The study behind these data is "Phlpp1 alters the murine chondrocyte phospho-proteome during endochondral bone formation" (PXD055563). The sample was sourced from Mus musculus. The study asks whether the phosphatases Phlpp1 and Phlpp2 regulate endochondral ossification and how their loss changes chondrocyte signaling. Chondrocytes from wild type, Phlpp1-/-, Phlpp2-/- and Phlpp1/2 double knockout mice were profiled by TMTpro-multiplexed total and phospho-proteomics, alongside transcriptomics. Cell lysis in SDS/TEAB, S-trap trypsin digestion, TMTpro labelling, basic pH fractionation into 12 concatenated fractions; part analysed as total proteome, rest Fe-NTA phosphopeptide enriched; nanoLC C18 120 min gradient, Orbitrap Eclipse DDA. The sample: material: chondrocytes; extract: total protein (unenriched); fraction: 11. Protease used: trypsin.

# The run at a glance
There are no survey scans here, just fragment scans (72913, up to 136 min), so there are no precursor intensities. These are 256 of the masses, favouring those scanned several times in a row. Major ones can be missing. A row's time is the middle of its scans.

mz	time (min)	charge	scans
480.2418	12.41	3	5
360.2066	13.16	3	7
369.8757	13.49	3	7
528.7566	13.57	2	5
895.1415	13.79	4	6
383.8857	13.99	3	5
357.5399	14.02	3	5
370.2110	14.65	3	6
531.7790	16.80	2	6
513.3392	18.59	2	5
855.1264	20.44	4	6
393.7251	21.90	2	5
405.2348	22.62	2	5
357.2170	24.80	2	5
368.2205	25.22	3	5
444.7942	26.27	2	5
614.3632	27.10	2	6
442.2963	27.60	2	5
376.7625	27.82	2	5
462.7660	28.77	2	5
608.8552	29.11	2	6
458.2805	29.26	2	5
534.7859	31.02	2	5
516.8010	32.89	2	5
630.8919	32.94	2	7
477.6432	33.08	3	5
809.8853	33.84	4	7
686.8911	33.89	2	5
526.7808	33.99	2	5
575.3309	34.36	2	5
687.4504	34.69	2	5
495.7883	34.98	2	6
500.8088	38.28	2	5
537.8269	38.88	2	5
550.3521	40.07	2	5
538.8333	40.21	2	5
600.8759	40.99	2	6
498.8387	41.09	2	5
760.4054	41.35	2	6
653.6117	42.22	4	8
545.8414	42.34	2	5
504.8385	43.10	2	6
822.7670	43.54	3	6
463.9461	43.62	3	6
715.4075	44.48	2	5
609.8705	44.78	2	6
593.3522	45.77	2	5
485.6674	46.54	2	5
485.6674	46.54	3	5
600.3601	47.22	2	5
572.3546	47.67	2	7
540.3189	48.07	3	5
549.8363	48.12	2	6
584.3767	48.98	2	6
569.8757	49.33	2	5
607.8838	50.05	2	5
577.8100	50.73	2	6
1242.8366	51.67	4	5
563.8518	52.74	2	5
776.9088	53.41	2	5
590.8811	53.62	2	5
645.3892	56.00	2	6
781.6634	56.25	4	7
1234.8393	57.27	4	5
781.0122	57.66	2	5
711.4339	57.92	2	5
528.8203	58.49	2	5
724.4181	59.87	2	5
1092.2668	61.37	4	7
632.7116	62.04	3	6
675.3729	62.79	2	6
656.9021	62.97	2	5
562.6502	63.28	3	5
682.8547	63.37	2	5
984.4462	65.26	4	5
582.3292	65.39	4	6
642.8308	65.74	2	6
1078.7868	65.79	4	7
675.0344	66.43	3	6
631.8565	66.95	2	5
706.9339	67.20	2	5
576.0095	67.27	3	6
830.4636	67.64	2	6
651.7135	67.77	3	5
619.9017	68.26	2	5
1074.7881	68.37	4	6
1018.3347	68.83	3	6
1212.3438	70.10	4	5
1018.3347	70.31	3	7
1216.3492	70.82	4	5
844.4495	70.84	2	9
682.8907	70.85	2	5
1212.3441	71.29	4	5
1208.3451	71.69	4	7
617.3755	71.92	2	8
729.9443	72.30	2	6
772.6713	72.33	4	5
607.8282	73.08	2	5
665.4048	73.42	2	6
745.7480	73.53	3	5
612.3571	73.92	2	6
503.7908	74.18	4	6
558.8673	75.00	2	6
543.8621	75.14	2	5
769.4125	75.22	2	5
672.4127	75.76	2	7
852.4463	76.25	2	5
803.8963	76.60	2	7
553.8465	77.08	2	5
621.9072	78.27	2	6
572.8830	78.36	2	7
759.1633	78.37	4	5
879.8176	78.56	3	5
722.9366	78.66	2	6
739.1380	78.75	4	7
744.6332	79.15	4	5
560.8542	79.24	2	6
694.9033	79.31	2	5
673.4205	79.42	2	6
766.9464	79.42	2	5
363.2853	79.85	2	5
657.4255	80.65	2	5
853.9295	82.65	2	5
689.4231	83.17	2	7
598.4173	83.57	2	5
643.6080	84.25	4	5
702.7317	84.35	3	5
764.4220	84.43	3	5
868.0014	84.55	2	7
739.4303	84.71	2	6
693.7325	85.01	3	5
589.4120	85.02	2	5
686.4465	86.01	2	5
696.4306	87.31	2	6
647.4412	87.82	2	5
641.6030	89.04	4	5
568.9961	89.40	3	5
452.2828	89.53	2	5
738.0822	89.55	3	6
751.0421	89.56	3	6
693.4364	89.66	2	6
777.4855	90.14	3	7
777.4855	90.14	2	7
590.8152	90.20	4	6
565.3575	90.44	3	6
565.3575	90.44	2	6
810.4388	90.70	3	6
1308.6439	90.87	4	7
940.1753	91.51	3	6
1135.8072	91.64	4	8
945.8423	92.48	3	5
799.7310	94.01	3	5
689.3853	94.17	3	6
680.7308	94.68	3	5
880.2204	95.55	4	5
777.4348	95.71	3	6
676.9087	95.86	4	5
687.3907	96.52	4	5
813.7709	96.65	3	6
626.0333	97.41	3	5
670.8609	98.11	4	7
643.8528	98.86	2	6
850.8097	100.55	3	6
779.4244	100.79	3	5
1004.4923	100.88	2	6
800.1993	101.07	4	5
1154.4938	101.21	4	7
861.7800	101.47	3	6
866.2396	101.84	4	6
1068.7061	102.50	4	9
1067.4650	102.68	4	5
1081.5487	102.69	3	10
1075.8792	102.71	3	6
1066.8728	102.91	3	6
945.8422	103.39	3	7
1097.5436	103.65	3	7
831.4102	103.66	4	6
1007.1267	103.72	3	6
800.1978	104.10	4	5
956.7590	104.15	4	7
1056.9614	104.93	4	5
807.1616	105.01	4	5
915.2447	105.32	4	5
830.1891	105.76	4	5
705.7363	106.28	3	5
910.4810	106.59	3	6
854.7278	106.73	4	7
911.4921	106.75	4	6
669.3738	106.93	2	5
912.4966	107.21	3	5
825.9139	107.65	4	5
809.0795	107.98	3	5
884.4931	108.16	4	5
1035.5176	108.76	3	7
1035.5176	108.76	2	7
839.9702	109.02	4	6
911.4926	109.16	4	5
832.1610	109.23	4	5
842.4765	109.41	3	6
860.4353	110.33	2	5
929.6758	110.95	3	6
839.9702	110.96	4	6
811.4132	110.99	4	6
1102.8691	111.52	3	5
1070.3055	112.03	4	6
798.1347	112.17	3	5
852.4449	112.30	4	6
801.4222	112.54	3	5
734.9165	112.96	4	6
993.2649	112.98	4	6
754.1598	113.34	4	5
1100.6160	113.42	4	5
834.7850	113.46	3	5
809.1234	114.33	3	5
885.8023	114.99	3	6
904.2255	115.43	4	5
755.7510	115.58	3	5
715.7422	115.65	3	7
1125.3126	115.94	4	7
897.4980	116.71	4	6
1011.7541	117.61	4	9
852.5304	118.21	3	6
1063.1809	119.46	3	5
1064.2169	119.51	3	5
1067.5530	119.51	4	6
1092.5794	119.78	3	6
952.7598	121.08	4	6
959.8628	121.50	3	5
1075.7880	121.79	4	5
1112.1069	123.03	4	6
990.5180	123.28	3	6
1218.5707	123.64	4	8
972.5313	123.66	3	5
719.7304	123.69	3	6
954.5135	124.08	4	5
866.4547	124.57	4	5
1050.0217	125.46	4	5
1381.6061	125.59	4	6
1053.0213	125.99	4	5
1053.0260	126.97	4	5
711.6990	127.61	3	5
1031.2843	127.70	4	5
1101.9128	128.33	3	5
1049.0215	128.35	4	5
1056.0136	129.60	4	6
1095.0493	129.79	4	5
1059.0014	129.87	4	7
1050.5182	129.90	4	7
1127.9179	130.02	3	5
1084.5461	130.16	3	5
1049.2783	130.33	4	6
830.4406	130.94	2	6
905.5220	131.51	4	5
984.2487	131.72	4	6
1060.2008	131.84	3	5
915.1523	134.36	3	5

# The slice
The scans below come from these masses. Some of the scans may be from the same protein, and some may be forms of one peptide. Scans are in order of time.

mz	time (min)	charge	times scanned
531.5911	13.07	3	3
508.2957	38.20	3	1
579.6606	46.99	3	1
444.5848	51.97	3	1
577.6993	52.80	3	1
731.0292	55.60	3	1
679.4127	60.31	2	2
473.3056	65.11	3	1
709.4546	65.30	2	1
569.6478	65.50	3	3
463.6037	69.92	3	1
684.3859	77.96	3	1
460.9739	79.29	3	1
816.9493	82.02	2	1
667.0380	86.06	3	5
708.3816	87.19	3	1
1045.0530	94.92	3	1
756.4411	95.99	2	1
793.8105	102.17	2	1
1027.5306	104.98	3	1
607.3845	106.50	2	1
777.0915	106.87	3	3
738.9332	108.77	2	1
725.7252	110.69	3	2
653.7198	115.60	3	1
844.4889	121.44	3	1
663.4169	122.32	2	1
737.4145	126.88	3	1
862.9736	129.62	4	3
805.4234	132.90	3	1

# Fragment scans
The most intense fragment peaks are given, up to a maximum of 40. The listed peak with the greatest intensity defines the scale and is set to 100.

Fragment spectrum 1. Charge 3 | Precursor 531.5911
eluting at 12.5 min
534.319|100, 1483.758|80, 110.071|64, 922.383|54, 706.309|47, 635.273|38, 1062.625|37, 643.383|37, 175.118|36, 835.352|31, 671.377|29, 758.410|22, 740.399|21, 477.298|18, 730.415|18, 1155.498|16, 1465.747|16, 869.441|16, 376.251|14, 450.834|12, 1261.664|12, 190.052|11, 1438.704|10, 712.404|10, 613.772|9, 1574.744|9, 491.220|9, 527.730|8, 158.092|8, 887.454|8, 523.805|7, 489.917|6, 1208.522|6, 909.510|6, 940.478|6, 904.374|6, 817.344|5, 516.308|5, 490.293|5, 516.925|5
Peptide matches:
* [+304.2071]-ATGHSEAGSGSGDR (prob. 0.99)
Protein: Serine/threonine-protein kinase PAK 4 (Pak4, Q8BTW9)
Explained peaks: 110.071 immonium H, 158.092 y1-NH3, 175.118 y1, 376.251 b1, 477.298 b2, 491.220 y5, 516.308 b3-H2O, 534.319 b3, 635.273 y7, 643.383 a4, 671.377 b4, 706.309 y8, 730.415 a5, 740.399 b5-H2O, 758.410 b5, 817.344 y9-H2O, 835.352 y9, 869.441 b6-H2O, 887.454 b6, 904.374 y10-H2O, 922.383 y10, 940.478 b7-H2O

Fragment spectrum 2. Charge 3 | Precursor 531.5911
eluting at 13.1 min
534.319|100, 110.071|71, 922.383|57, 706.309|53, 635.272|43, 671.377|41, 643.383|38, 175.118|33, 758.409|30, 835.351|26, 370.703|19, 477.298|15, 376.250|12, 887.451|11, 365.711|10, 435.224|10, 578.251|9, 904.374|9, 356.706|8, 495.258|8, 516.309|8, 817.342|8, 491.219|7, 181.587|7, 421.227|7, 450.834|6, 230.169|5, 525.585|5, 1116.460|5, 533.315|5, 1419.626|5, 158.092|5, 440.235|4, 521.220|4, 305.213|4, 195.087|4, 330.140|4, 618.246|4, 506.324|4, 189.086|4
Same precursor as scan 1. Shared peaks include that scan's b5, b6, y1, y5, y7, y8, y9 and y10.
Peptide matches:
* [+304.2071]-ATGHSEAGSGSGDR (prob. 0.99)
Protein: Serine/threonine-protein kinase PAK 4 (Pak4, Q8BTW9)
Explained peaks: 110.071 immonium H, 158.092 y1-NH3, 175.118 y1, 195.087 internal-GH, 305.213 cleaved tag, 330.140 y3-NH3, 370.703 b5-H2O++, 376.250 b1, 435.224 b6-H2O++, 477.298 b2, 491.219 y5, 506.324 a3, 516.309 b3-H2O, 521.220 y11-H2O++, 525.585 precursor-H2O+++, 534.319 b3, 578.251 y6, 618.246 y7-NH3, 635.272 y7, 643.383 a4, 671.377 b4, 706.309 y8, 758.409 b5, 817.342 y9-H2O, 835.351 y9, 887.451 b6, 904.374 y10-H2O, 922.383 y10, 1116.460 y12

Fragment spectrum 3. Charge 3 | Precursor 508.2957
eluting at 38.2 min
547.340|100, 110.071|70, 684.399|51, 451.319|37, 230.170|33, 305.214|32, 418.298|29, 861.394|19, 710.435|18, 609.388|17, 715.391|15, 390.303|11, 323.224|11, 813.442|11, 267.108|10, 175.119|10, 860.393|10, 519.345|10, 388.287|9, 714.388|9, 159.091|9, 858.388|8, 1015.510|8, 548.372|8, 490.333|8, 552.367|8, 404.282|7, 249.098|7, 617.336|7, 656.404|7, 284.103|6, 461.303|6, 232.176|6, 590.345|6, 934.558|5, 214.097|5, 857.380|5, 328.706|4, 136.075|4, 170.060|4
Peptide matches:
* [+304.2071]-IEHETGTK[+304.2071] (prob. 0.99)
Protein: Insulin-like growth factor 2 mRNA-binding protein 2 (Igf2bp2, Q5SF07)
Explained peaks: 110.071 immonium H, 249.098 internal-EH-H2O, 267.108 internal-EH, 305.214 cleaved tag, 390.303 a1, 418.298 b1, 451.319 y1, 519.345 a2, 547.340 b2, 552.367 y2, 609.388 y3, 656.404 a3, 684.399 b3, 710.435 y4, 813.442 b4

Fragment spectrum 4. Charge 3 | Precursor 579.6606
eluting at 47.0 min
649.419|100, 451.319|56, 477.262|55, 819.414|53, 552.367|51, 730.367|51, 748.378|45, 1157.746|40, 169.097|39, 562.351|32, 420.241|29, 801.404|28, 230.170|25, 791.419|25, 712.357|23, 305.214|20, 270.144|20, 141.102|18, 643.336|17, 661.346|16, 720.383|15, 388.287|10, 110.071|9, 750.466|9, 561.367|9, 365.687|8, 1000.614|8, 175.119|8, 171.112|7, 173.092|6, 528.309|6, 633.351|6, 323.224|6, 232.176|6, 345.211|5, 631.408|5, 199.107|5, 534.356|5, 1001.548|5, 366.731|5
Peptide matches:
* [+304.2071]-DGPSSAPATPTK[+304.2071] (prob. 0.99)
Protein: Deubiquitinating protein VCPIP1 (Vcpip1, Q8CDG3)
Explained peaks: 141.102 internal-AP-CO, 169.097 internal-AP, 171.112 internal-TP-CO, 173.092 internal-AT, 199.107 internal-TP, 270.144 internal-PAT, 305.214 cleaved tag, 366.731 y4-H2O++, 420.241 b1, 451.319 y1, 477.262 b2, 534.356 y2-H2O, 552.367 y2, 631.408 y3-H2O, 633.351 a4, 643.336 b4-H2O, 649.419 y3, 661.346 b4, 720.383 a5, 730.367 b5-H2O, 748.378 b5, 750.466 y4, 791.419 a6, 801.404 b6-H2O, 819.414 b6

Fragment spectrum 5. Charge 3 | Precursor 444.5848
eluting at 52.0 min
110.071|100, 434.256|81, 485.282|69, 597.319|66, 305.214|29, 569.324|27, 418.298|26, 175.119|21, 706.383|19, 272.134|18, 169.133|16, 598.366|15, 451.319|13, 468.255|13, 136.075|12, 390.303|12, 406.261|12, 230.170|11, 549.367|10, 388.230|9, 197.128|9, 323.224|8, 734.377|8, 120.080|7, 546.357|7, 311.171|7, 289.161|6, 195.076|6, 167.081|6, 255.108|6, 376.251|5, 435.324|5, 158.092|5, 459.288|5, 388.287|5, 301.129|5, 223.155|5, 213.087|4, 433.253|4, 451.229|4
Peptide matches:
* [+304.2071]-EYHLPVNR (prob. 0.99)
Protein: Galactose mutarotase (Galm, Q8K157)
Explained peaks: 110.071 immonium H, 136.075 immonium Y, 158.092 y1-NH3, 169.133 internal-PV-CO, 175.119 y1, 197.128 internal-PV, 272.134 y2-NH3, 289.161 y2, 301.129 internal-YH, 305.214 cleaved tag, 311.171 internal-PVN, 388.230 y3, 406.261 a1, 434.256 b1, 468.255 y4-NH3, 485.282 y4, 569.324 a2, 597.319 b2, 598.366 y5, 706.383 a3, 734.377 b3

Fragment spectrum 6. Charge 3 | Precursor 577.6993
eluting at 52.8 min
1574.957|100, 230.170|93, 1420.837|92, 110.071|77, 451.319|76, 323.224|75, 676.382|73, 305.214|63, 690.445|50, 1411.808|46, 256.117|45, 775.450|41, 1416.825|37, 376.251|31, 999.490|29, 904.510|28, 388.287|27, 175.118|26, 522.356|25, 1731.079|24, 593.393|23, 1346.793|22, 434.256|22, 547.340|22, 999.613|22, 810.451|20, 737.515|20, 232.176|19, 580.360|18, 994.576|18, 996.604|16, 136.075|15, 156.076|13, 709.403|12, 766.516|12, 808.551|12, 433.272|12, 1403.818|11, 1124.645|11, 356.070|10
Peptide matches:
* [+304.2071]-K[+304.2071]ALTEEK[+304.2071] (prob. 0.90)
Protein: Inositol monophosphatase 2 (Impa2, Q91UZ5)
Explained peaks: 305.214 cleaved tag, 451.319 y1, 580.360 y2, 709.403 y3, 737.515 b1, 808.551 b2, 810.451 y4, 994.576 y6, 1731.079 precursor

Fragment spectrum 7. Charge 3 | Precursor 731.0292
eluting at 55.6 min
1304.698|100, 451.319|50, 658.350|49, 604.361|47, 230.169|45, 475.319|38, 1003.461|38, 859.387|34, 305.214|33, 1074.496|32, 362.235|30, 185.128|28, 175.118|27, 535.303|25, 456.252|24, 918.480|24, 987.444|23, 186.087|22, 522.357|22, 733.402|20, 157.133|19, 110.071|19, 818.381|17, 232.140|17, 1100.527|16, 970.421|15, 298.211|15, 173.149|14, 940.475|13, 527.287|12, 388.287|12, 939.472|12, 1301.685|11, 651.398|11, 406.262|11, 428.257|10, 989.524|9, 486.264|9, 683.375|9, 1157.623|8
Peptide matches:
* [+304.2071]-GLEEGQAQAGQC[+57.0215]PSLEGR (prob. 0.99)
Protein: EMILIN-1 (Emilin1, Q99K41)
Explained peaks: 175.118 y1, 232.140 y2, 305.214 cleaved tag, 362.235 b1, 456.252 y4-H2O, 475.319 b2, 604.361 b3, 658.350 y6, 733.402 b4, 818.381 y7, 918.480 b6, 989.524 b7, 1003.461 y9, 1074.496 y10

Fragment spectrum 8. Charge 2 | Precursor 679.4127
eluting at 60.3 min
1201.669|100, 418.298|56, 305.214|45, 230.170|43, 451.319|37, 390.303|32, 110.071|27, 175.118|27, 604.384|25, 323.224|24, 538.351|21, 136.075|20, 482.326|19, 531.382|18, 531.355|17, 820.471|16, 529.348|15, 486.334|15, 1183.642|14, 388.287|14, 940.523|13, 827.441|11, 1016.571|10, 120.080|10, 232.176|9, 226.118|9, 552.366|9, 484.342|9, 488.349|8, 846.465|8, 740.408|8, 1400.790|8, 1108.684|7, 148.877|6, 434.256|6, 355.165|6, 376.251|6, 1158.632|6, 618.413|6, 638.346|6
Peptide matches:
* [+304.2071]-IISSDSK[+304.2071] (prob. 0.99)
Protein: Diphthine methyltransferase (Dph7, Q9CYU6)
Explained peaks: 305.214 cleaved tag, 390.303 a1, 418.298 b1, 451.319 y1, 531.382 b2, 538.351 y2, 618.413 b3, 740.408 y4, 820.471 b5, 827.441 y5, 940.523 y6

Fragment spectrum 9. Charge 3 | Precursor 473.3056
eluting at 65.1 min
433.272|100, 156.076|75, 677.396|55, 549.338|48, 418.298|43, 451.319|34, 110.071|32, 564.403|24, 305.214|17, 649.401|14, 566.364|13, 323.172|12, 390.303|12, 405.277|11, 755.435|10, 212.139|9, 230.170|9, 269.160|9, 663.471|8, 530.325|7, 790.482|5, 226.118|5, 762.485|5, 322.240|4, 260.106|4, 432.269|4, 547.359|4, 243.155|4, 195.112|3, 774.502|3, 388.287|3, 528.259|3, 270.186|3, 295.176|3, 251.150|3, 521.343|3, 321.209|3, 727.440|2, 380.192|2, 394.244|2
Peptide matches:
* [+304.2071]-QPPQVLK[+304.2071] (prob. 0.99)
Protein: Signal transducer and activator of transcription 5A (Stat5a, P42230) (or a close relative)
Explained peaks: 305.214 cleaved tag, 323.172 internal-PPQ, 405.277 a1, 433.272 b1, 451.319 y1, 530.325 b2, 564.403 y2, 663.471 y3, 727.440 a4, 755.435 b4, 774.502 y4-NH3

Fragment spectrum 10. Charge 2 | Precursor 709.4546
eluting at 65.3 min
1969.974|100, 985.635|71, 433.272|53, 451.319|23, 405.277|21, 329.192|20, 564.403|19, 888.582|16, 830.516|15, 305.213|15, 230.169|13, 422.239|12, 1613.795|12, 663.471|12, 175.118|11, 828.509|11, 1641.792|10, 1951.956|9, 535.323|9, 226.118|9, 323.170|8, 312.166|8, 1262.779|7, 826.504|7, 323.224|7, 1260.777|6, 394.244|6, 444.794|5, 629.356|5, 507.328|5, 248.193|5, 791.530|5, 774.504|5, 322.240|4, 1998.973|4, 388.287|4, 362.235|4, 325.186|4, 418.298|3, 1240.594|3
Same neutral mass as scan 9, at another charge and at about the same time. Recurring here: that scan's b1, y1, y2 and y3.
Peptide matches:
* [+304.2071]-QPPQVLK[+304.2071] (prob. 0.99)
Protein: Signal transducer and activator of transcription 5A (Stat5a, P42230) (or a close relative)
Explained peaks: 226.118 internal-PQ, 305.213 cleaved tag, 323.170 internal-PPQ, 325.186 internal-PQV, 405.277 a1, 422.239 internal-PPQV, 433.272 b1, 444.794 y5++, 451.319 y1, 535.323 internal-PPQVL, 564.403 y2, 663.471 y3, 774.504 y4-NH3, 791.530 y4, 888.582 y5, 985.635 y6

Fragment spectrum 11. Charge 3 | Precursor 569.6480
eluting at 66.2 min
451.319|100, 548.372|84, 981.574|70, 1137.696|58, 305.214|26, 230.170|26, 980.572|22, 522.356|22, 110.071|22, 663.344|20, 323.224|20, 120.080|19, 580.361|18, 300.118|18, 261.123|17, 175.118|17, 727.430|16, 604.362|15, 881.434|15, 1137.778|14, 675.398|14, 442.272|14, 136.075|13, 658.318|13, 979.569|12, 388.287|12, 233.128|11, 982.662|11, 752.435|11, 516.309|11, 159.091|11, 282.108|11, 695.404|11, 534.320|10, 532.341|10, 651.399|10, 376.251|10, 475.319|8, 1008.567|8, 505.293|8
Peptide matches:
* [+304.2071]-QTM[+15.9949]AEVFEK[+304.2071] (prob. 0.99)
Protein: Translocation protein SEC63 homolog (Sec63, Q8VHE0)
Explained peaks: 120.080 immonium F, 305.214 cleaved tag, 451.319 y1, 516.309 b2-H2O, 534.320 b2, 580.361 y2, 663.344 b3-H2O, 727.430 y3, 881.434 b5, 1008.567 y6-H2O

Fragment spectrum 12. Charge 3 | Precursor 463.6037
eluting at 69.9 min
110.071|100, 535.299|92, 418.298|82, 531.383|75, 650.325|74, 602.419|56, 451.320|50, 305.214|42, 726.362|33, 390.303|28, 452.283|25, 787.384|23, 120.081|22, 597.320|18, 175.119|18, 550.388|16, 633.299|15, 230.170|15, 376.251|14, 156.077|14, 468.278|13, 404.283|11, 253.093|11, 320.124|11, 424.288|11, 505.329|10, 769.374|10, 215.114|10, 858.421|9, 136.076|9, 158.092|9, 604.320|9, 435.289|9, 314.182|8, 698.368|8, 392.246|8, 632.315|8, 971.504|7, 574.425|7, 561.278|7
Peptide matches:
* [+304.2071]-ILAHN[+0.9840]GFVGR (prob. 0.99)
Protein: Insulin-like growth factor 2 mRNA-binding protein 2 (Igf2bp2, Q5SF07)
Explained peaks: 110.071 immonium H, 120.081 immonium F, 158.092 y1-NH3, 175.119 y1, 215.114 y2-NH3, 253.093 internal-HN[+0.9840], 305.214 cleaved tag, 314.182 y3-NH3, 320.124 internal-N[+0.9840]GF, 390.303 a1, 418.298 b1, 531.383 b2, 535.299 y5, 574.425 a3, 602.419 b3, 633.299 y6-NH3, 650.325 y6, 787.384 y7, 858.421 y8, 971.504 y9

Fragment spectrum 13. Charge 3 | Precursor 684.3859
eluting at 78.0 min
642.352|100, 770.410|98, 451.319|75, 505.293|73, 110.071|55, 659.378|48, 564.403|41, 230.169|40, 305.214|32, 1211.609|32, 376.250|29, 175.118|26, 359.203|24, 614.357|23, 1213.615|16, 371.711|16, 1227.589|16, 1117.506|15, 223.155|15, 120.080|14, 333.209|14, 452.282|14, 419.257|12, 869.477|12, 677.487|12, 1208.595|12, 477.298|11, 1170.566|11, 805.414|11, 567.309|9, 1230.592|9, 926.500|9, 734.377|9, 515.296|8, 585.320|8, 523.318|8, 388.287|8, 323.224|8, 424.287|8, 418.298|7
Peptide matches:
* [+304.2071]-AEHQVGEDGFLLK[+304.2071] (prob. 0.99)
Protein: Signal transducer and activator of transcription 5A (Stat5a, P42230) (or a close relative)
Explained peaks: 110.071 immonium H, 120.080 immonium F, 305.214 cleaved tag, 376.250 b1, 451.319 y1, 477.298 a2, 505.293 b2, 564.403 y2, 614.357 a3, 642.352 b3, 677.487 y3, 770.410 b4, 869.477 b5, 926.500 b6, 1170.566 b8, 1227.589 b9

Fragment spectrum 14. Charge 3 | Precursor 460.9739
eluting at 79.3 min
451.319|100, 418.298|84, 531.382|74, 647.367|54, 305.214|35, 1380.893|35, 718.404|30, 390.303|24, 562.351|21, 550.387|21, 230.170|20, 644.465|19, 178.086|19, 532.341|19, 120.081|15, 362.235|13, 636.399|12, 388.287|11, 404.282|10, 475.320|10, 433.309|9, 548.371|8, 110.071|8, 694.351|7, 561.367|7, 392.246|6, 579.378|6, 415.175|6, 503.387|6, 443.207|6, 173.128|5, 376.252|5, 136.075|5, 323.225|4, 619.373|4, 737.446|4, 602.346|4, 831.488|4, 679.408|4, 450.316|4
Peptide matches:
* [+304.2071]-IILTGQK[+304.2071] (prob. 0.99)
Protein: Deubiquitinating protein VCPIP1 (Vcpip1, Q8CDG3)
Explained peaks: 305.214 cleaved tag, 390.303 a1, 418.298 b1, 433.309 y1-H2O, 451.319 y1, 503.387 a2, 531.382 b2, 561.367 y2-H2O, 562.351 y2-NH3, 579.378 y2, 619.373 y3-NH3, 636.399 y3, 644.465 b3, 737.446 y4

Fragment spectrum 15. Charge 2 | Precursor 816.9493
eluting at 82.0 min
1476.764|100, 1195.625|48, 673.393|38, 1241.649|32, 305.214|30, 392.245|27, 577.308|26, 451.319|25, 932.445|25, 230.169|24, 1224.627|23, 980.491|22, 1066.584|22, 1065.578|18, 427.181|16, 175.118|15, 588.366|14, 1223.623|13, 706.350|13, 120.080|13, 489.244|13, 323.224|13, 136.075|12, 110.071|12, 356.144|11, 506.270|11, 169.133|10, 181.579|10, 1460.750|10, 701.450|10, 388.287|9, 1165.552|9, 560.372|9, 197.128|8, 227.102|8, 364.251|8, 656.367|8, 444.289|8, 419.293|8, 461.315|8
Peptide matches:
* [+304.2071]-SPVLPEEAPFSR (prob. 0.99)
Protein: Protein phosphatase 1 regulatory subunit 12C (Ppp1r12c, Q3UMT1)
Explained peaks: 120.080 immonium F, 175.118 y1, 305.214 cleaved tag, 356.144 internal-PEE, 364.251 a1, 392.245 b1, 427.181 internal-PEEA, 489.244 y4-NH3, 506.270 y4, 560.372 a3, 577.308 y5, 588.366 b3, 701.450 b4, 706.350 y6, 932.445 y8, 1224.627 y11-NH3, 1241.649 y11

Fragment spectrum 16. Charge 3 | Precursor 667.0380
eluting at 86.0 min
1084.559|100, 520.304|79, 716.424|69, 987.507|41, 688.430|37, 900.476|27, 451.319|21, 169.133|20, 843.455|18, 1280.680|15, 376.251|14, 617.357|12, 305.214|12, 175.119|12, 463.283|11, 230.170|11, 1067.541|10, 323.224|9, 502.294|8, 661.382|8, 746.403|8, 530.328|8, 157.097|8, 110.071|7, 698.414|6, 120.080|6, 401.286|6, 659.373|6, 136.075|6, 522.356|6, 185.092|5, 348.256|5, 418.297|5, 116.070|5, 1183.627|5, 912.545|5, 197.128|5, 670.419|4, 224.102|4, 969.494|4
Peptide matches:
* [+304.2071]-ASGPVPVPSGPSEELLR with an M+3 precursor (prob. 0.90)
Protein: EMILIN-1 (Emilin1, Q99K41)
Explained peaks: 157.097 internal-PS-CO, 169.133 internal-PV-CO, 175.119 y1, 185.092 internal-PS, 197.128 internal-PV, 305.214 cleaved tag, 348.256 a1, 376.251 b1, 401.286 y3, 463.283 b2, 502.294 b3-H2O, 520.304 b3, 530.328 y4, 617.357 b4, 659.373 y5, 688.430 a5, 698.414 b5-H2O, 716.424 b5, 746.403 y6, 843.455 y7, 900.476 y8, 912.545 b7, 969.494 y9-H2O, 987.507 y9, 1067.541 y10-NH3, 1084.559 y10, 1183.627 y11, 1280.680 y12

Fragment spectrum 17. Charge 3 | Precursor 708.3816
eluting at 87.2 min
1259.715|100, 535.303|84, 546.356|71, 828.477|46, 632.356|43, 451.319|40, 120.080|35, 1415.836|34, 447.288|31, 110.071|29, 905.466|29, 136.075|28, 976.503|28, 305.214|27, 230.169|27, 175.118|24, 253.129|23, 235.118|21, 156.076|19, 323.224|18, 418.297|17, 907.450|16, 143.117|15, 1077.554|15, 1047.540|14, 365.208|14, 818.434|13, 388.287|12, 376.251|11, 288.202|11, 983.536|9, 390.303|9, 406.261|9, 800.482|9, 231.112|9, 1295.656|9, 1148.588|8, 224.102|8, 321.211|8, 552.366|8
Peptide matches:
* [+304.2071]-TEPPVFTAASSNSELIR (prob. 0.99)
Protein: Deubiquitinating protein VCPIP1 (Vcpip1, Q8CDG3)
Explained peaks: 120.080 immonium F, 175.118 y1, 288.202 y2, 305.214 cleaved tag, 406.261 b1, 535.303 b2, 632.356 b3, 800.482 a5, 818.434 y7, 828.477 b5, 905.466 y8, 976.503 y9, 1047.540 y10, 1148.588 y11, 1295.656 y12

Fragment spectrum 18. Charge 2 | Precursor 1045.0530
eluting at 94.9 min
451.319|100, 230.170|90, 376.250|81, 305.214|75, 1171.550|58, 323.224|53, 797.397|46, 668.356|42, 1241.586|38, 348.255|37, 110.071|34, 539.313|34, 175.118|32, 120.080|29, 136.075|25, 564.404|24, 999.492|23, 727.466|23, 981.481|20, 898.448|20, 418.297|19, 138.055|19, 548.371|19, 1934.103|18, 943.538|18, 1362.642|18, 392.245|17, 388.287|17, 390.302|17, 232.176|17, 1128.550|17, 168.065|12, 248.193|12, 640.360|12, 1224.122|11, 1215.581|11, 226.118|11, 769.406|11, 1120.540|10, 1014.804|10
Peptide matches:
* [+304.2071]-AYEETTFSEYLK[+304.2071] (prob. 0.99)
Protein: Rab proteins geranylgeranyltransferase component A 1 (Chm, Q9QXG2)
Explained peaks: 120.080 immonium F, 136.075 immonium Y, 305.214 cleaved tag, 348.255 a1, 376.250 b1, 451.319 y1, 539.313 b2, 564.404 y2, 640.360 a3, 668.356 b3, 727.466 y3, 769.406 a4, 797.397 b4, 898.448 b5, 943.538 y5, 981.481 b6-H2O, 999.492 b6, 1128.550 b7-H2O, 1215.581 b8-H2O, 1362.642 b9

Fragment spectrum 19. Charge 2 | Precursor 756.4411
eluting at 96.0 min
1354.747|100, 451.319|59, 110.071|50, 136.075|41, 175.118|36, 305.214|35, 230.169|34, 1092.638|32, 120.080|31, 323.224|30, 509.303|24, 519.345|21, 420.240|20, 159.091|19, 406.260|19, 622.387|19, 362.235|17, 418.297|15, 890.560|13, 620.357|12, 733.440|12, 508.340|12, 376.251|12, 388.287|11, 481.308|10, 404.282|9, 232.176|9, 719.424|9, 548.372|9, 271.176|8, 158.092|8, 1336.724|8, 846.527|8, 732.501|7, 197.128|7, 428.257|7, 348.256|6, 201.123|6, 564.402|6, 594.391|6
Peptide matches:
* [+304.2071]-DVTLLYSQLR (prob. 0.99)
Protein: tRNA (cytidine(32)/guanosine(34)-2'-O)-methyltransferase (Ftsj1, Q8CBC7)
Explained peaks: 136.075 immonium Y, 158.092 y1-NH3, 175.118 y1, 271.176 y2-NH3, 305.214 cleaved tag, 420.240 b1, 620.357 b3, 733.440 b4, 846.527 b5, 1092.638 y9

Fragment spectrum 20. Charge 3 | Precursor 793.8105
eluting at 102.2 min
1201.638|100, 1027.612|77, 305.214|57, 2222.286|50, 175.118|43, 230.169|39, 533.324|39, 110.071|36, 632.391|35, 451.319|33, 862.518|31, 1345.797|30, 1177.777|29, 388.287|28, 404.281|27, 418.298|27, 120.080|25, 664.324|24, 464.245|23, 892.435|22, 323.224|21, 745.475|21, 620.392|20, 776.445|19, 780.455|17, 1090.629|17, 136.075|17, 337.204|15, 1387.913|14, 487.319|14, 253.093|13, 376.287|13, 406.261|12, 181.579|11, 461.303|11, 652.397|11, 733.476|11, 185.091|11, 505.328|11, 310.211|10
Peptide matches:
* [+304.2071]-VEVIK[+304.2071]PLVVEAETTSR with an M+1 precursor (prob. 0.99)
Protein: 3-hydroxy-3-methylglutaryl-coenzyme A reductase (Hmgcr, Q01237)
Explained peaks: 175.118 y1, 305.214 cleaved tag, 310.211 internal-PLV, 376.287 a1, 404.281 b1, 464.245 y4, 505.328 a2, 533.324 b2, 632.391 b3, 664.324 y6, 745.475 b4, 892.435 y8, 1177.777 b5, 1201.638 y11, 1387.913 b7

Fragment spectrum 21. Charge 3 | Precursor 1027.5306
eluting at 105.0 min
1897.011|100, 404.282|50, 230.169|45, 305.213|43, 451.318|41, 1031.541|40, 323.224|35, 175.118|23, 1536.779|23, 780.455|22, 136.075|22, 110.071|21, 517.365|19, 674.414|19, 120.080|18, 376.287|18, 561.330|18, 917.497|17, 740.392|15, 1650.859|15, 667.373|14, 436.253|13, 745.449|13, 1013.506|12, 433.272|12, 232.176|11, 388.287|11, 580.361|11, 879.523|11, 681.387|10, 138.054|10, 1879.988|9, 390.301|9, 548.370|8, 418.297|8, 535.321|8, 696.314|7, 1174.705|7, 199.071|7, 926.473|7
Peptide matches:
* [+304.2071]-QQLAGN[+0.9840]GGPPEGSLDVLQSWC[+57.0215]EK[+304.2071] with an M+1 precursor (prob. 0.90)
Protein: Signal transducer and activator of transcription 5A (Stat5a, P42230) (or a close relative)
Explained peaks: 305.213 cleaved tag, 433.272 b1, 451.318 y1, 561.330 b2, 580.361 y2, 674.414 b3, 740.392 y3, 745.449 b4, 917.497 b6, 926.473 y4, 1013.506 y5, 1031.541 b8

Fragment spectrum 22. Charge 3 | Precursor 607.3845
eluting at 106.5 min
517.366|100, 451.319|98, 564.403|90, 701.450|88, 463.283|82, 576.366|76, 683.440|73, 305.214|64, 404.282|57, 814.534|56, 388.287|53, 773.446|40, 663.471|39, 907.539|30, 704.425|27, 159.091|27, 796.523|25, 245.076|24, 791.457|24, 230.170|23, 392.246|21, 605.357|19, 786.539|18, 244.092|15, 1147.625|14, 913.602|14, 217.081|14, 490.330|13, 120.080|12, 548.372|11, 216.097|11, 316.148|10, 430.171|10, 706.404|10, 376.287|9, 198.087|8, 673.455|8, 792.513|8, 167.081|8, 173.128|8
Peptide matches:
* [+304.2071]-VLPSIVN[+0.9840]EVLK[+304.2071] (prob. 0.99)
Protein: Prohibitin-2 (Phb2, O35129)
Explained peaks: 217.081 internal-N[+0.9840]E-CO, 245.076 internal-N[+0.9840]E, 305.214 cleaved tag, 376.287 a1, 404.282 b1, 451.319 y1, 517.366 b2, 564.403 y2, 663.471 y3, 673.455 a4, 683.440 b4-H2O, 701.450 b4, 786.539 a5, 792.513 y4, 796.523 b5-H2O, 814.534 b5, 907.539 y5, 913.602 b6

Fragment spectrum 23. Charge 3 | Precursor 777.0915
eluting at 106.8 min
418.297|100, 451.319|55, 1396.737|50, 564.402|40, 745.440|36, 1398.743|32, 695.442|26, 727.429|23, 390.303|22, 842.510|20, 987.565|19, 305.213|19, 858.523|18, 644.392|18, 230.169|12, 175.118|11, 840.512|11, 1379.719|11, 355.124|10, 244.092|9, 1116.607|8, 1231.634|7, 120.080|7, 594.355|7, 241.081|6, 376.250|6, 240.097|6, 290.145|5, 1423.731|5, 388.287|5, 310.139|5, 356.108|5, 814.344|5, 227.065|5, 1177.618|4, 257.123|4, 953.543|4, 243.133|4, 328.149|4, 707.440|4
Peptide matches:
* [+304.2071]-IPETLEEDQQFMLK[+304.2071] (prob. 0.99)
Protein: Translocation protein SEC63 homolog (Sec63, Q8VHE0)
Explained peaks: 120.080 immonium F, 243.133 internal-LE, 244.092 internal-DQ, 257.123 internal-QQ, 305.213 cleaved tag, 310.139 internal-PET-H2O, 328.149 internal-PET, 390.303 a1, 418.297 b1, 451.319 y1, 564.402 y2, 644.392 b3, 695.442 y3, 727.429 b4-H2O, 745.440 b4, 840.512 b5-H2O, 842.510 y4, 858.523 b5, 953.543 y5-NH3, 987.565 b6, 1116.607 b7, 1231.634 b8

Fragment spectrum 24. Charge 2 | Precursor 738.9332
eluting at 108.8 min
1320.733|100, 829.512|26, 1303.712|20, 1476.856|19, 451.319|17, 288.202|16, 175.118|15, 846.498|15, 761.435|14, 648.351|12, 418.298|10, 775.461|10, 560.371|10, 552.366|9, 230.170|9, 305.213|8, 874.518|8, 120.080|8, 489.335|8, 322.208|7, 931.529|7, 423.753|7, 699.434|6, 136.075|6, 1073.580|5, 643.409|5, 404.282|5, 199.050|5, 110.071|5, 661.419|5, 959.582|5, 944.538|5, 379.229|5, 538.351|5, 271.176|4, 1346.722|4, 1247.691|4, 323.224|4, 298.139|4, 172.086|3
Peptide matches:
* [+304.2071]-VEDLIVSELR (prob. 0.99)
Protein: Inositol monophosphatase 2 (Impa2, Q91UZ5)
Explained peaks: 175.118 y1, 271.176 y2-NH3, 288.202 y2, 305.213 cleaved tag, 404.282 b1, 648.351 b3, 761.435 b4, 829.512 y7, 874.518 b5, 944.538 y8, 1073.580 y9, 1476.856 precursor

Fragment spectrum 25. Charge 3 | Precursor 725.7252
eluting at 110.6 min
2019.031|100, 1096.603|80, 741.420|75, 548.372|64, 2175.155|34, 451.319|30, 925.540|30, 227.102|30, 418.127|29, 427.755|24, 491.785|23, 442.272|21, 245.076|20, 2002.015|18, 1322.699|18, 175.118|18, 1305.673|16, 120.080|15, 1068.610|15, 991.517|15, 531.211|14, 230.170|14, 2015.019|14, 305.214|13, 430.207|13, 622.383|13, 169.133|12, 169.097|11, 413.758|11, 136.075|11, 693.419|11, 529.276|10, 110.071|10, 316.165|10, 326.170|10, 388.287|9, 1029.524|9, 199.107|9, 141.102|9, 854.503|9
Peptide matches:
* [+304.2071]-ITISSLQDLSIYNPER with a sodium ion in place of a proton (+21.982 Da) (unlocalised) (prob. 0.40)
* [+304.2071]-HSVSIVESNLGVGRMER with an M+1 precursor (prob. 0.05)
Protein: Insulin-like growth factor 2 mRNA-binding protein 2 (Igf2bp2, Q5SF07), if the peptide is right
Explained peaks (top candidate): 136.075 immonium Y, 175.118 y1, 305.214 cleaved tag, 991.517 y8, 2175.155 precursor

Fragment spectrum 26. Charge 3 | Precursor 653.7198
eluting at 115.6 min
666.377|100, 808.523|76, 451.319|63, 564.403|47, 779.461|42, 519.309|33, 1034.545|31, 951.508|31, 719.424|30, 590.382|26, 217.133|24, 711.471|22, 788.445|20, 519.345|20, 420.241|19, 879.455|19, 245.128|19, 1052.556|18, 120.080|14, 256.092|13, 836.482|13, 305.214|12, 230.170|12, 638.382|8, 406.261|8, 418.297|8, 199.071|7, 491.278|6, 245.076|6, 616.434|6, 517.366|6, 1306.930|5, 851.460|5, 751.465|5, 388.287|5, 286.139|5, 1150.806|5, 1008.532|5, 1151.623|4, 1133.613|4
Peptide matches:
* [+304.2071]-DVFLGDTVPFIK[+304.2071] (prob. 0.99)
Protein: PDZ domain-containing protein 8 (Pdzd8, B9EJ80)
Explained peaks: 120.080 immonium F, 217.133 internal-PF-CO, 245.128 internal-PF, 286.139 internal-LGD, 305.214 cleaved tag, 420.241 b1, 451.319 y1, 519.309 b2, 564.403 y2, 638.382 a3, 666.377 b3, 711.471 y3, 751.465 a4, 779.461 b4, 808.523 y4, 836.482 b5, 951.508 b6, 1034.545 b7-H2O, 1052.556 b7, 1133.613 b8-H2O, 1151.623 b8

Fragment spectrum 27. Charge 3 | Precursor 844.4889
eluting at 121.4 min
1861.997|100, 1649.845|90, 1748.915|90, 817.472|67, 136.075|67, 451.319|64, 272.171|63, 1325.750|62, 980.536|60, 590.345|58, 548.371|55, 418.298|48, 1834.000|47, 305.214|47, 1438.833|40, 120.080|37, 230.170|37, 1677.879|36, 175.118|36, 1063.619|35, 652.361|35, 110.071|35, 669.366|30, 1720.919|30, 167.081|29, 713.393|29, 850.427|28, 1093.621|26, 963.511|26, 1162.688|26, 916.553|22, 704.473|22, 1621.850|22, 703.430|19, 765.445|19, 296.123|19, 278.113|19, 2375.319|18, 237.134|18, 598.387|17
Peptide matches:
* [+304.2071]-LGDLNYLIYVFPDRPK[+304.2071] (prob. 0.99)
Protein: Signal transducer and activator of transcription 5A (Stat5a, P42230) (or a close relative)
Explained peaks: 120.080 immonium F, 136.075 immonium Y, 278.113 internal-NY, 305.214 cleaved tag, 418.298 b1, 451.319 y1, 548.371 y2, 590.345 b3, 703.430 b4, 704.473 y3, 817.472 b5, 916.553 y5, 963.511 b6-NH3, 980.536 b6, 1063.619 y6, 1093.621 b7, 1162.688 y7, 1325.750 y8, 1438.833 y9

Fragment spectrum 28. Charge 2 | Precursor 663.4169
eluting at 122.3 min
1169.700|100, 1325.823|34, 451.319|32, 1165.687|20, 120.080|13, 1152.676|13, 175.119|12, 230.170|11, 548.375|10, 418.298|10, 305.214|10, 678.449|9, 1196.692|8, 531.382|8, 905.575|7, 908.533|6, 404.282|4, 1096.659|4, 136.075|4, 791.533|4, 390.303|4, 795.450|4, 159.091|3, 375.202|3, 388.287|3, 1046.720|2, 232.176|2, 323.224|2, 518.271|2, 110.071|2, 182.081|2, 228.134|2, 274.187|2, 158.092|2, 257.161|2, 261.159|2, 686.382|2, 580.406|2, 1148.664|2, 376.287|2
Peptide matches:
* [+304.2071]-LIFLNFVR (prob. 0.99)
Protein: Lysophosphatidylserine lipase ABHD12 (Abhd12, Q99LR1)
Explained peaks: 120.080 immonium F, 158.092 y1-NH3, 175.119 y1, 257.161 y2-NH3, 274.187 y2, 305.214 cleaved tag, 375.202 internal-FLN, 390.303 a1, 418.298 b1, 518.271 y4-NH3, 531.382 b2, 678.449 b3, 791.533 b4, 795.450 y6, 905.575 b5, 908.533 y7, 1325.823 precursor

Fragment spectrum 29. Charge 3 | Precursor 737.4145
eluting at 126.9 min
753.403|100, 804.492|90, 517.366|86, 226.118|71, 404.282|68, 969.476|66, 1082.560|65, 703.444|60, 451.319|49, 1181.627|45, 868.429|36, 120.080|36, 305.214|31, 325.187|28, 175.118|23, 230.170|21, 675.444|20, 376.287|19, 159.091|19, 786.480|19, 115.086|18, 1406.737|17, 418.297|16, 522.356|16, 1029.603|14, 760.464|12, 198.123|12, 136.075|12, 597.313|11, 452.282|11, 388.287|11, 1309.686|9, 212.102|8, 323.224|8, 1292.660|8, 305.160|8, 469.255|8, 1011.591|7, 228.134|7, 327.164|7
Peptide matches:
* [+304.2071]-VLWTPQVLTN[+0.9840]GVQFFR (prob. 0.99)
Protein: Galactose mutarotase (Galm, Q8K157)
Explained peaks: 120.080 immonium F, 159.091 immonium W, 175.118 y1, 198.123 internal-PQ-CO, 226.118 internal-PQ, 228.134 internal-QV, 305.160 y2-NH3, 305.214 cleaved tag, 325.187 internal-PQV, 327.164 internal-TPQ, 376.287 a1, 404.282 b1, 469.255 y3, 517.366 b2, 597.313 y4, 675.444 a3, 703.444 b3, 753.403 y6, 786.480 b4-H2O, 804.492 b4, 868.429 y7, 969.476 y8, 1011.591 b6-H2O, 1029.603 b6, 1082.560 y9, 1181.627 y10, 1292.660 y11-NH3, 1309.686 y11, 1406.737 y12

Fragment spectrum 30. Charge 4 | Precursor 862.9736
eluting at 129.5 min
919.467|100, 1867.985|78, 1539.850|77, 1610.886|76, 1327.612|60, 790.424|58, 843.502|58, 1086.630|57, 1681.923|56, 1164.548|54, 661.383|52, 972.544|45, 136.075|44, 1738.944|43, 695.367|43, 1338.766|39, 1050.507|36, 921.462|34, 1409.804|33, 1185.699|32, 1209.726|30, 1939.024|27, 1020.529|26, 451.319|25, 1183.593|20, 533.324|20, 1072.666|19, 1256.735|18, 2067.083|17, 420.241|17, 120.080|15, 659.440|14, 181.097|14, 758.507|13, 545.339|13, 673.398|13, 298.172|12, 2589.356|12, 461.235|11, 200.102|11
Peptide matches:
* [+304.2071]-LQLVGSGLHEAEAAGEAQQAVLEGLQGLLSR (prob. 0.90)
Protein: EMILIN-1 (Emilin1, Q99K41)
Explained peaks: 200.102 internal-AAG, 545.339 y5, 659.440 b3, 673.398 y6, 758.507 b4, 843.502 y8, 972.544 y9, 1020.529 y20++, 1072.666 b8, 1209.726 b9, 1338.766 b10, 1409.804 b11, 2589.356 b23-NH3

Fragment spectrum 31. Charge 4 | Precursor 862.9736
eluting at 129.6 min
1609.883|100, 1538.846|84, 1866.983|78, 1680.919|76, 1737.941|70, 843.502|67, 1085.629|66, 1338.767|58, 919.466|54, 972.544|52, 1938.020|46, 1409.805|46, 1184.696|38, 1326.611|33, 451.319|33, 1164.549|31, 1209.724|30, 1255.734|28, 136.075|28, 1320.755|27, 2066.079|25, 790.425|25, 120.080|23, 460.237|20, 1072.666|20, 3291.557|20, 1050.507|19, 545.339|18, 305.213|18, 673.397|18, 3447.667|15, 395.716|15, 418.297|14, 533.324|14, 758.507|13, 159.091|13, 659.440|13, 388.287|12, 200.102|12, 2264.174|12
The same precursor as scan 30 and at about the same time. Recurring here: that scan's b8, b9, b10, b11, y5, y6, y8 and y9.
Peptide matches:
* [+304.2071]-LQLVGSGLHEAEAAGEAQQAVLEGLQGLLSR (prob. 0.99)
Protein: EMILIN-1 (Emilin1, Q99K41)
Explained peaks: 200.102 internal-AQ, 305.213 cleaved tag, 418.297 b1, 545.339 y5, 659.440 b3, 673.397 y6, 758.507 b4, 843.502 y8, 972.544 y9, 1072.666 b8, 1085.629 y10, 1184.696 y11, 1209.724 b9, 1255.734 y12, 1320.755 b10-H2O, 1338.767 b10, 1409.805 b11, 1538.846 b12, 1609.883 b13, 1680.919 b14, 1737.941 b15, 1866.983 b16, 1938.020 b17, 2066.079 b18

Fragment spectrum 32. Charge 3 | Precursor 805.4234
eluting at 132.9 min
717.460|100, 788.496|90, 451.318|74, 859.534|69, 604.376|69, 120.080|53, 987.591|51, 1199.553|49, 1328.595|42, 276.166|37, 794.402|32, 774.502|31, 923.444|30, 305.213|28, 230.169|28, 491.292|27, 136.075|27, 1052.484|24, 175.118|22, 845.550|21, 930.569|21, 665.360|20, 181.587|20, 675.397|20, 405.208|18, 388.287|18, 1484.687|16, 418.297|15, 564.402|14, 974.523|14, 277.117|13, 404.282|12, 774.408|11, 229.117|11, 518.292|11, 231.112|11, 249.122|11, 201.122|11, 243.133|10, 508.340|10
Peptide matches:
* [+304.2071]-WLLAAAGVEFEEEFLETR (prob. 0.99)
Protein: Glutathione S-transferase A4 (Gsta4, P24472)
Explained peaks: 120.080 immonium F, 175.118 y1, 201.122 internal-VE-CO, 229.117 internal-VE, 243.133 internal-LE, 249.122 internal-EF-CO, 276.166 y2, 277.117 internal-EF, 305.213 cleaved tag, 405.208 y3, 491.292 b1, 518.292 y4, 604.376 b2, 665.360 y5, 717.460 b3, 788.496 b4, 794.402 y6, 859.534 b5, 923.444 y7, 930.569 b6, 987.591 b7, 1052.484 y8, 1199.553 y9, 1328.595 y10, 1484.687 y12

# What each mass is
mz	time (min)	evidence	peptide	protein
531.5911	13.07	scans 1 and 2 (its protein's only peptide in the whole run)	[+304.2071]-ATGHSEAGSGSGDR	Pak4 (rests on one peptide)
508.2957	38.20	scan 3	[+304.2071]-IEHETGTK[+304.2071]	Igf2bp2
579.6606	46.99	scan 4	[+304.2071]-DGPSSAPATPTK[+304.2071]	Vcpip1
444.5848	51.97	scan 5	[+304.2071]-EYHLPVNR	Galm
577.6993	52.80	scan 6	[+304.2071]-K[+304.2071]ALTEEK[+304.2071]	Impa2
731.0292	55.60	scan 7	[+304.2071]-GLEEGQAQAGQC[+57.0215]PSLEGR	Emilin1
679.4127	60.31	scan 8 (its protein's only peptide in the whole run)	[+304.2071]-IISSDSK[+304.2071]	Dph7 (rests on one peptide)
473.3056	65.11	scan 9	[+304.2071]-QPPQVLK[+304.2071]	Stat5a (or a close relative)
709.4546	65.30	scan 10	[+304.2071]-QPPQVLK[+304.2071]	Stat5a (or a close relative)
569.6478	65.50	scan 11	[+304.2071]-QTM[+15.9949]AEVFEK[+304.2071]	Sec63
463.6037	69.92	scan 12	[+304.2071]-ILAHN[+0.9840]GFVGR	Igf2bp2
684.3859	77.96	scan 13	[+304.2071]-AEHQVGEDGFLLK[+304.2071]	Stat5a (or a close relative)
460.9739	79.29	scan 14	[+304.2071]-IILTGQK[+304.2071]	Vcpip1
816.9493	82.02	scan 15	[+304.2071]-SPVLPEEAPFSR	Ppp1r12c
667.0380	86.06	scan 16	[+304.2071]-ASGPVPVPSGPSEELLR with an M+3 precursor	Emilin1
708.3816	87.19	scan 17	[+304.2071]-TEPPVFTAASSNSELIR	Vcpip1
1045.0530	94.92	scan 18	[+304.2071]-AYEETTFSEYLK[+304.2071]	Chm
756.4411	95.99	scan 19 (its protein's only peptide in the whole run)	[+304.2071]-DVTLLYSQLR	Ftsj1 (rests on one peptide)
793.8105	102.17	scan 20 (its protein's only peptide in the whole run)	[+304.2071]-VEVIK[+304.2071]PLVVEAETTSR with an M+1 precursor	Hmgcr (rests on one peptide)
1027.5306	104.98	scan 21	[+304.2071]-QQLAGN[+0.9840]GGPPEGSLDVLQSWC[+57.0215]EK[+304.2071] with an M+1 precursor	Stat5a (or a close relative)
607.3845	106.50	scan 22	[+304.2071]-VLPSIVN[+0.9840]EVLK[+304.2071]	Phb2
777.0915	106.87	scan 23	[+304.2071]-IPETLEEDQQFMLK[+304.2071]	Sec63
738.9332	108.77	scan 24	[+304.2071]-VEDLIVSELR	Impa2
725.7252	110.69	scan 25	[+304.2071]-ITISSLQDLSIYNPER and a sodium ion in place of a proton (+21.982 Da), position not fixed by the fragments (only a guess)	Igf2bp2, if the peptide is right
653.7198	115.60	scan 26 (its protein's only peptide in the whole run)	[+304.2071]-DVFLGDTVPFIK[+304.2071]	Pdzd8 (rests on one peptide)
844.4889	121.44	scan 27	[+304.2071]-LGDLNYLIYVFPDRPK[+304.2071]	Stat5a (or a close relative)
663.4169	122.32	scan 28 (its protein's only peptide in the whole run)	[+304.2071]-LIFLNFVR	Abhd12 (rests on one peptide)
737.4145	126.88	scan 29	[+304.2071]-VLWTPQVLTN[+0.9840]GVQFFR	Galm
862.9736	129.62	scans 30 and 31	[+304.2071]-LQLVGSGLHEAEAAGEAQQAVLEGLQGLLSR	Emilin1
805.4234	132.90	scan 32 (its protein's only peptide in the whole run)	[+304.2071]-WLLAAAGVEFEEEFLETR	Gsta4 (rests on one peptide)

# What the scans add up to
- Scans 3 and 12: 2 peptides of Insulin-like growth factor 2 mRNA-binding protein 2 (Igf2bp2, Q5SF07). These scans cover residues 272-281 and 293-300 of its 592 residues. Scan 25 may belong here too.
- Scans 4, 14 and 17: 3 peptides of Deubiquitinating protein VCPIP1 (Vcpip1, Q8CDG3). These scans cover residues 691-697, 752-763 and 1066-1082 of its 1220 residues.
- Scans 5 and 29: 2 peptides of Galactose mutarotase (Galm, Q8K157). These scans cover residues 94-101 and 116-131 of its 342 residues.
- Scans 6 and 24: 2 peptides of Inositol monophosphatase 2 (Impa2, Q91UZ5). These scans cover residues 38-44 and 63-72 of its 290 residues.
- Scans 7, 16, 30 and 31: 3 peptides of EMILIN-1 (Emilin1, Q99K41). These scans cover residues 277-293, 512-542 and 710-727 of its 1017 residues.
- Scans 9, 10, 13, 21 and 27: 4 peptides of Signal transducer and activator of transcription 5A (Stat5a, P42230). These scans cover residues 72-84, 259-281, 337-343 and 660-675 of its 793 residues. Each could also come from a close relative.
- Scans 11 and 23: 2 peptides of Translocation protein SEC63 homolog (Sec63, Q8VHE0). These scans cover residues 314-327 and 477-485 of its 760 residues.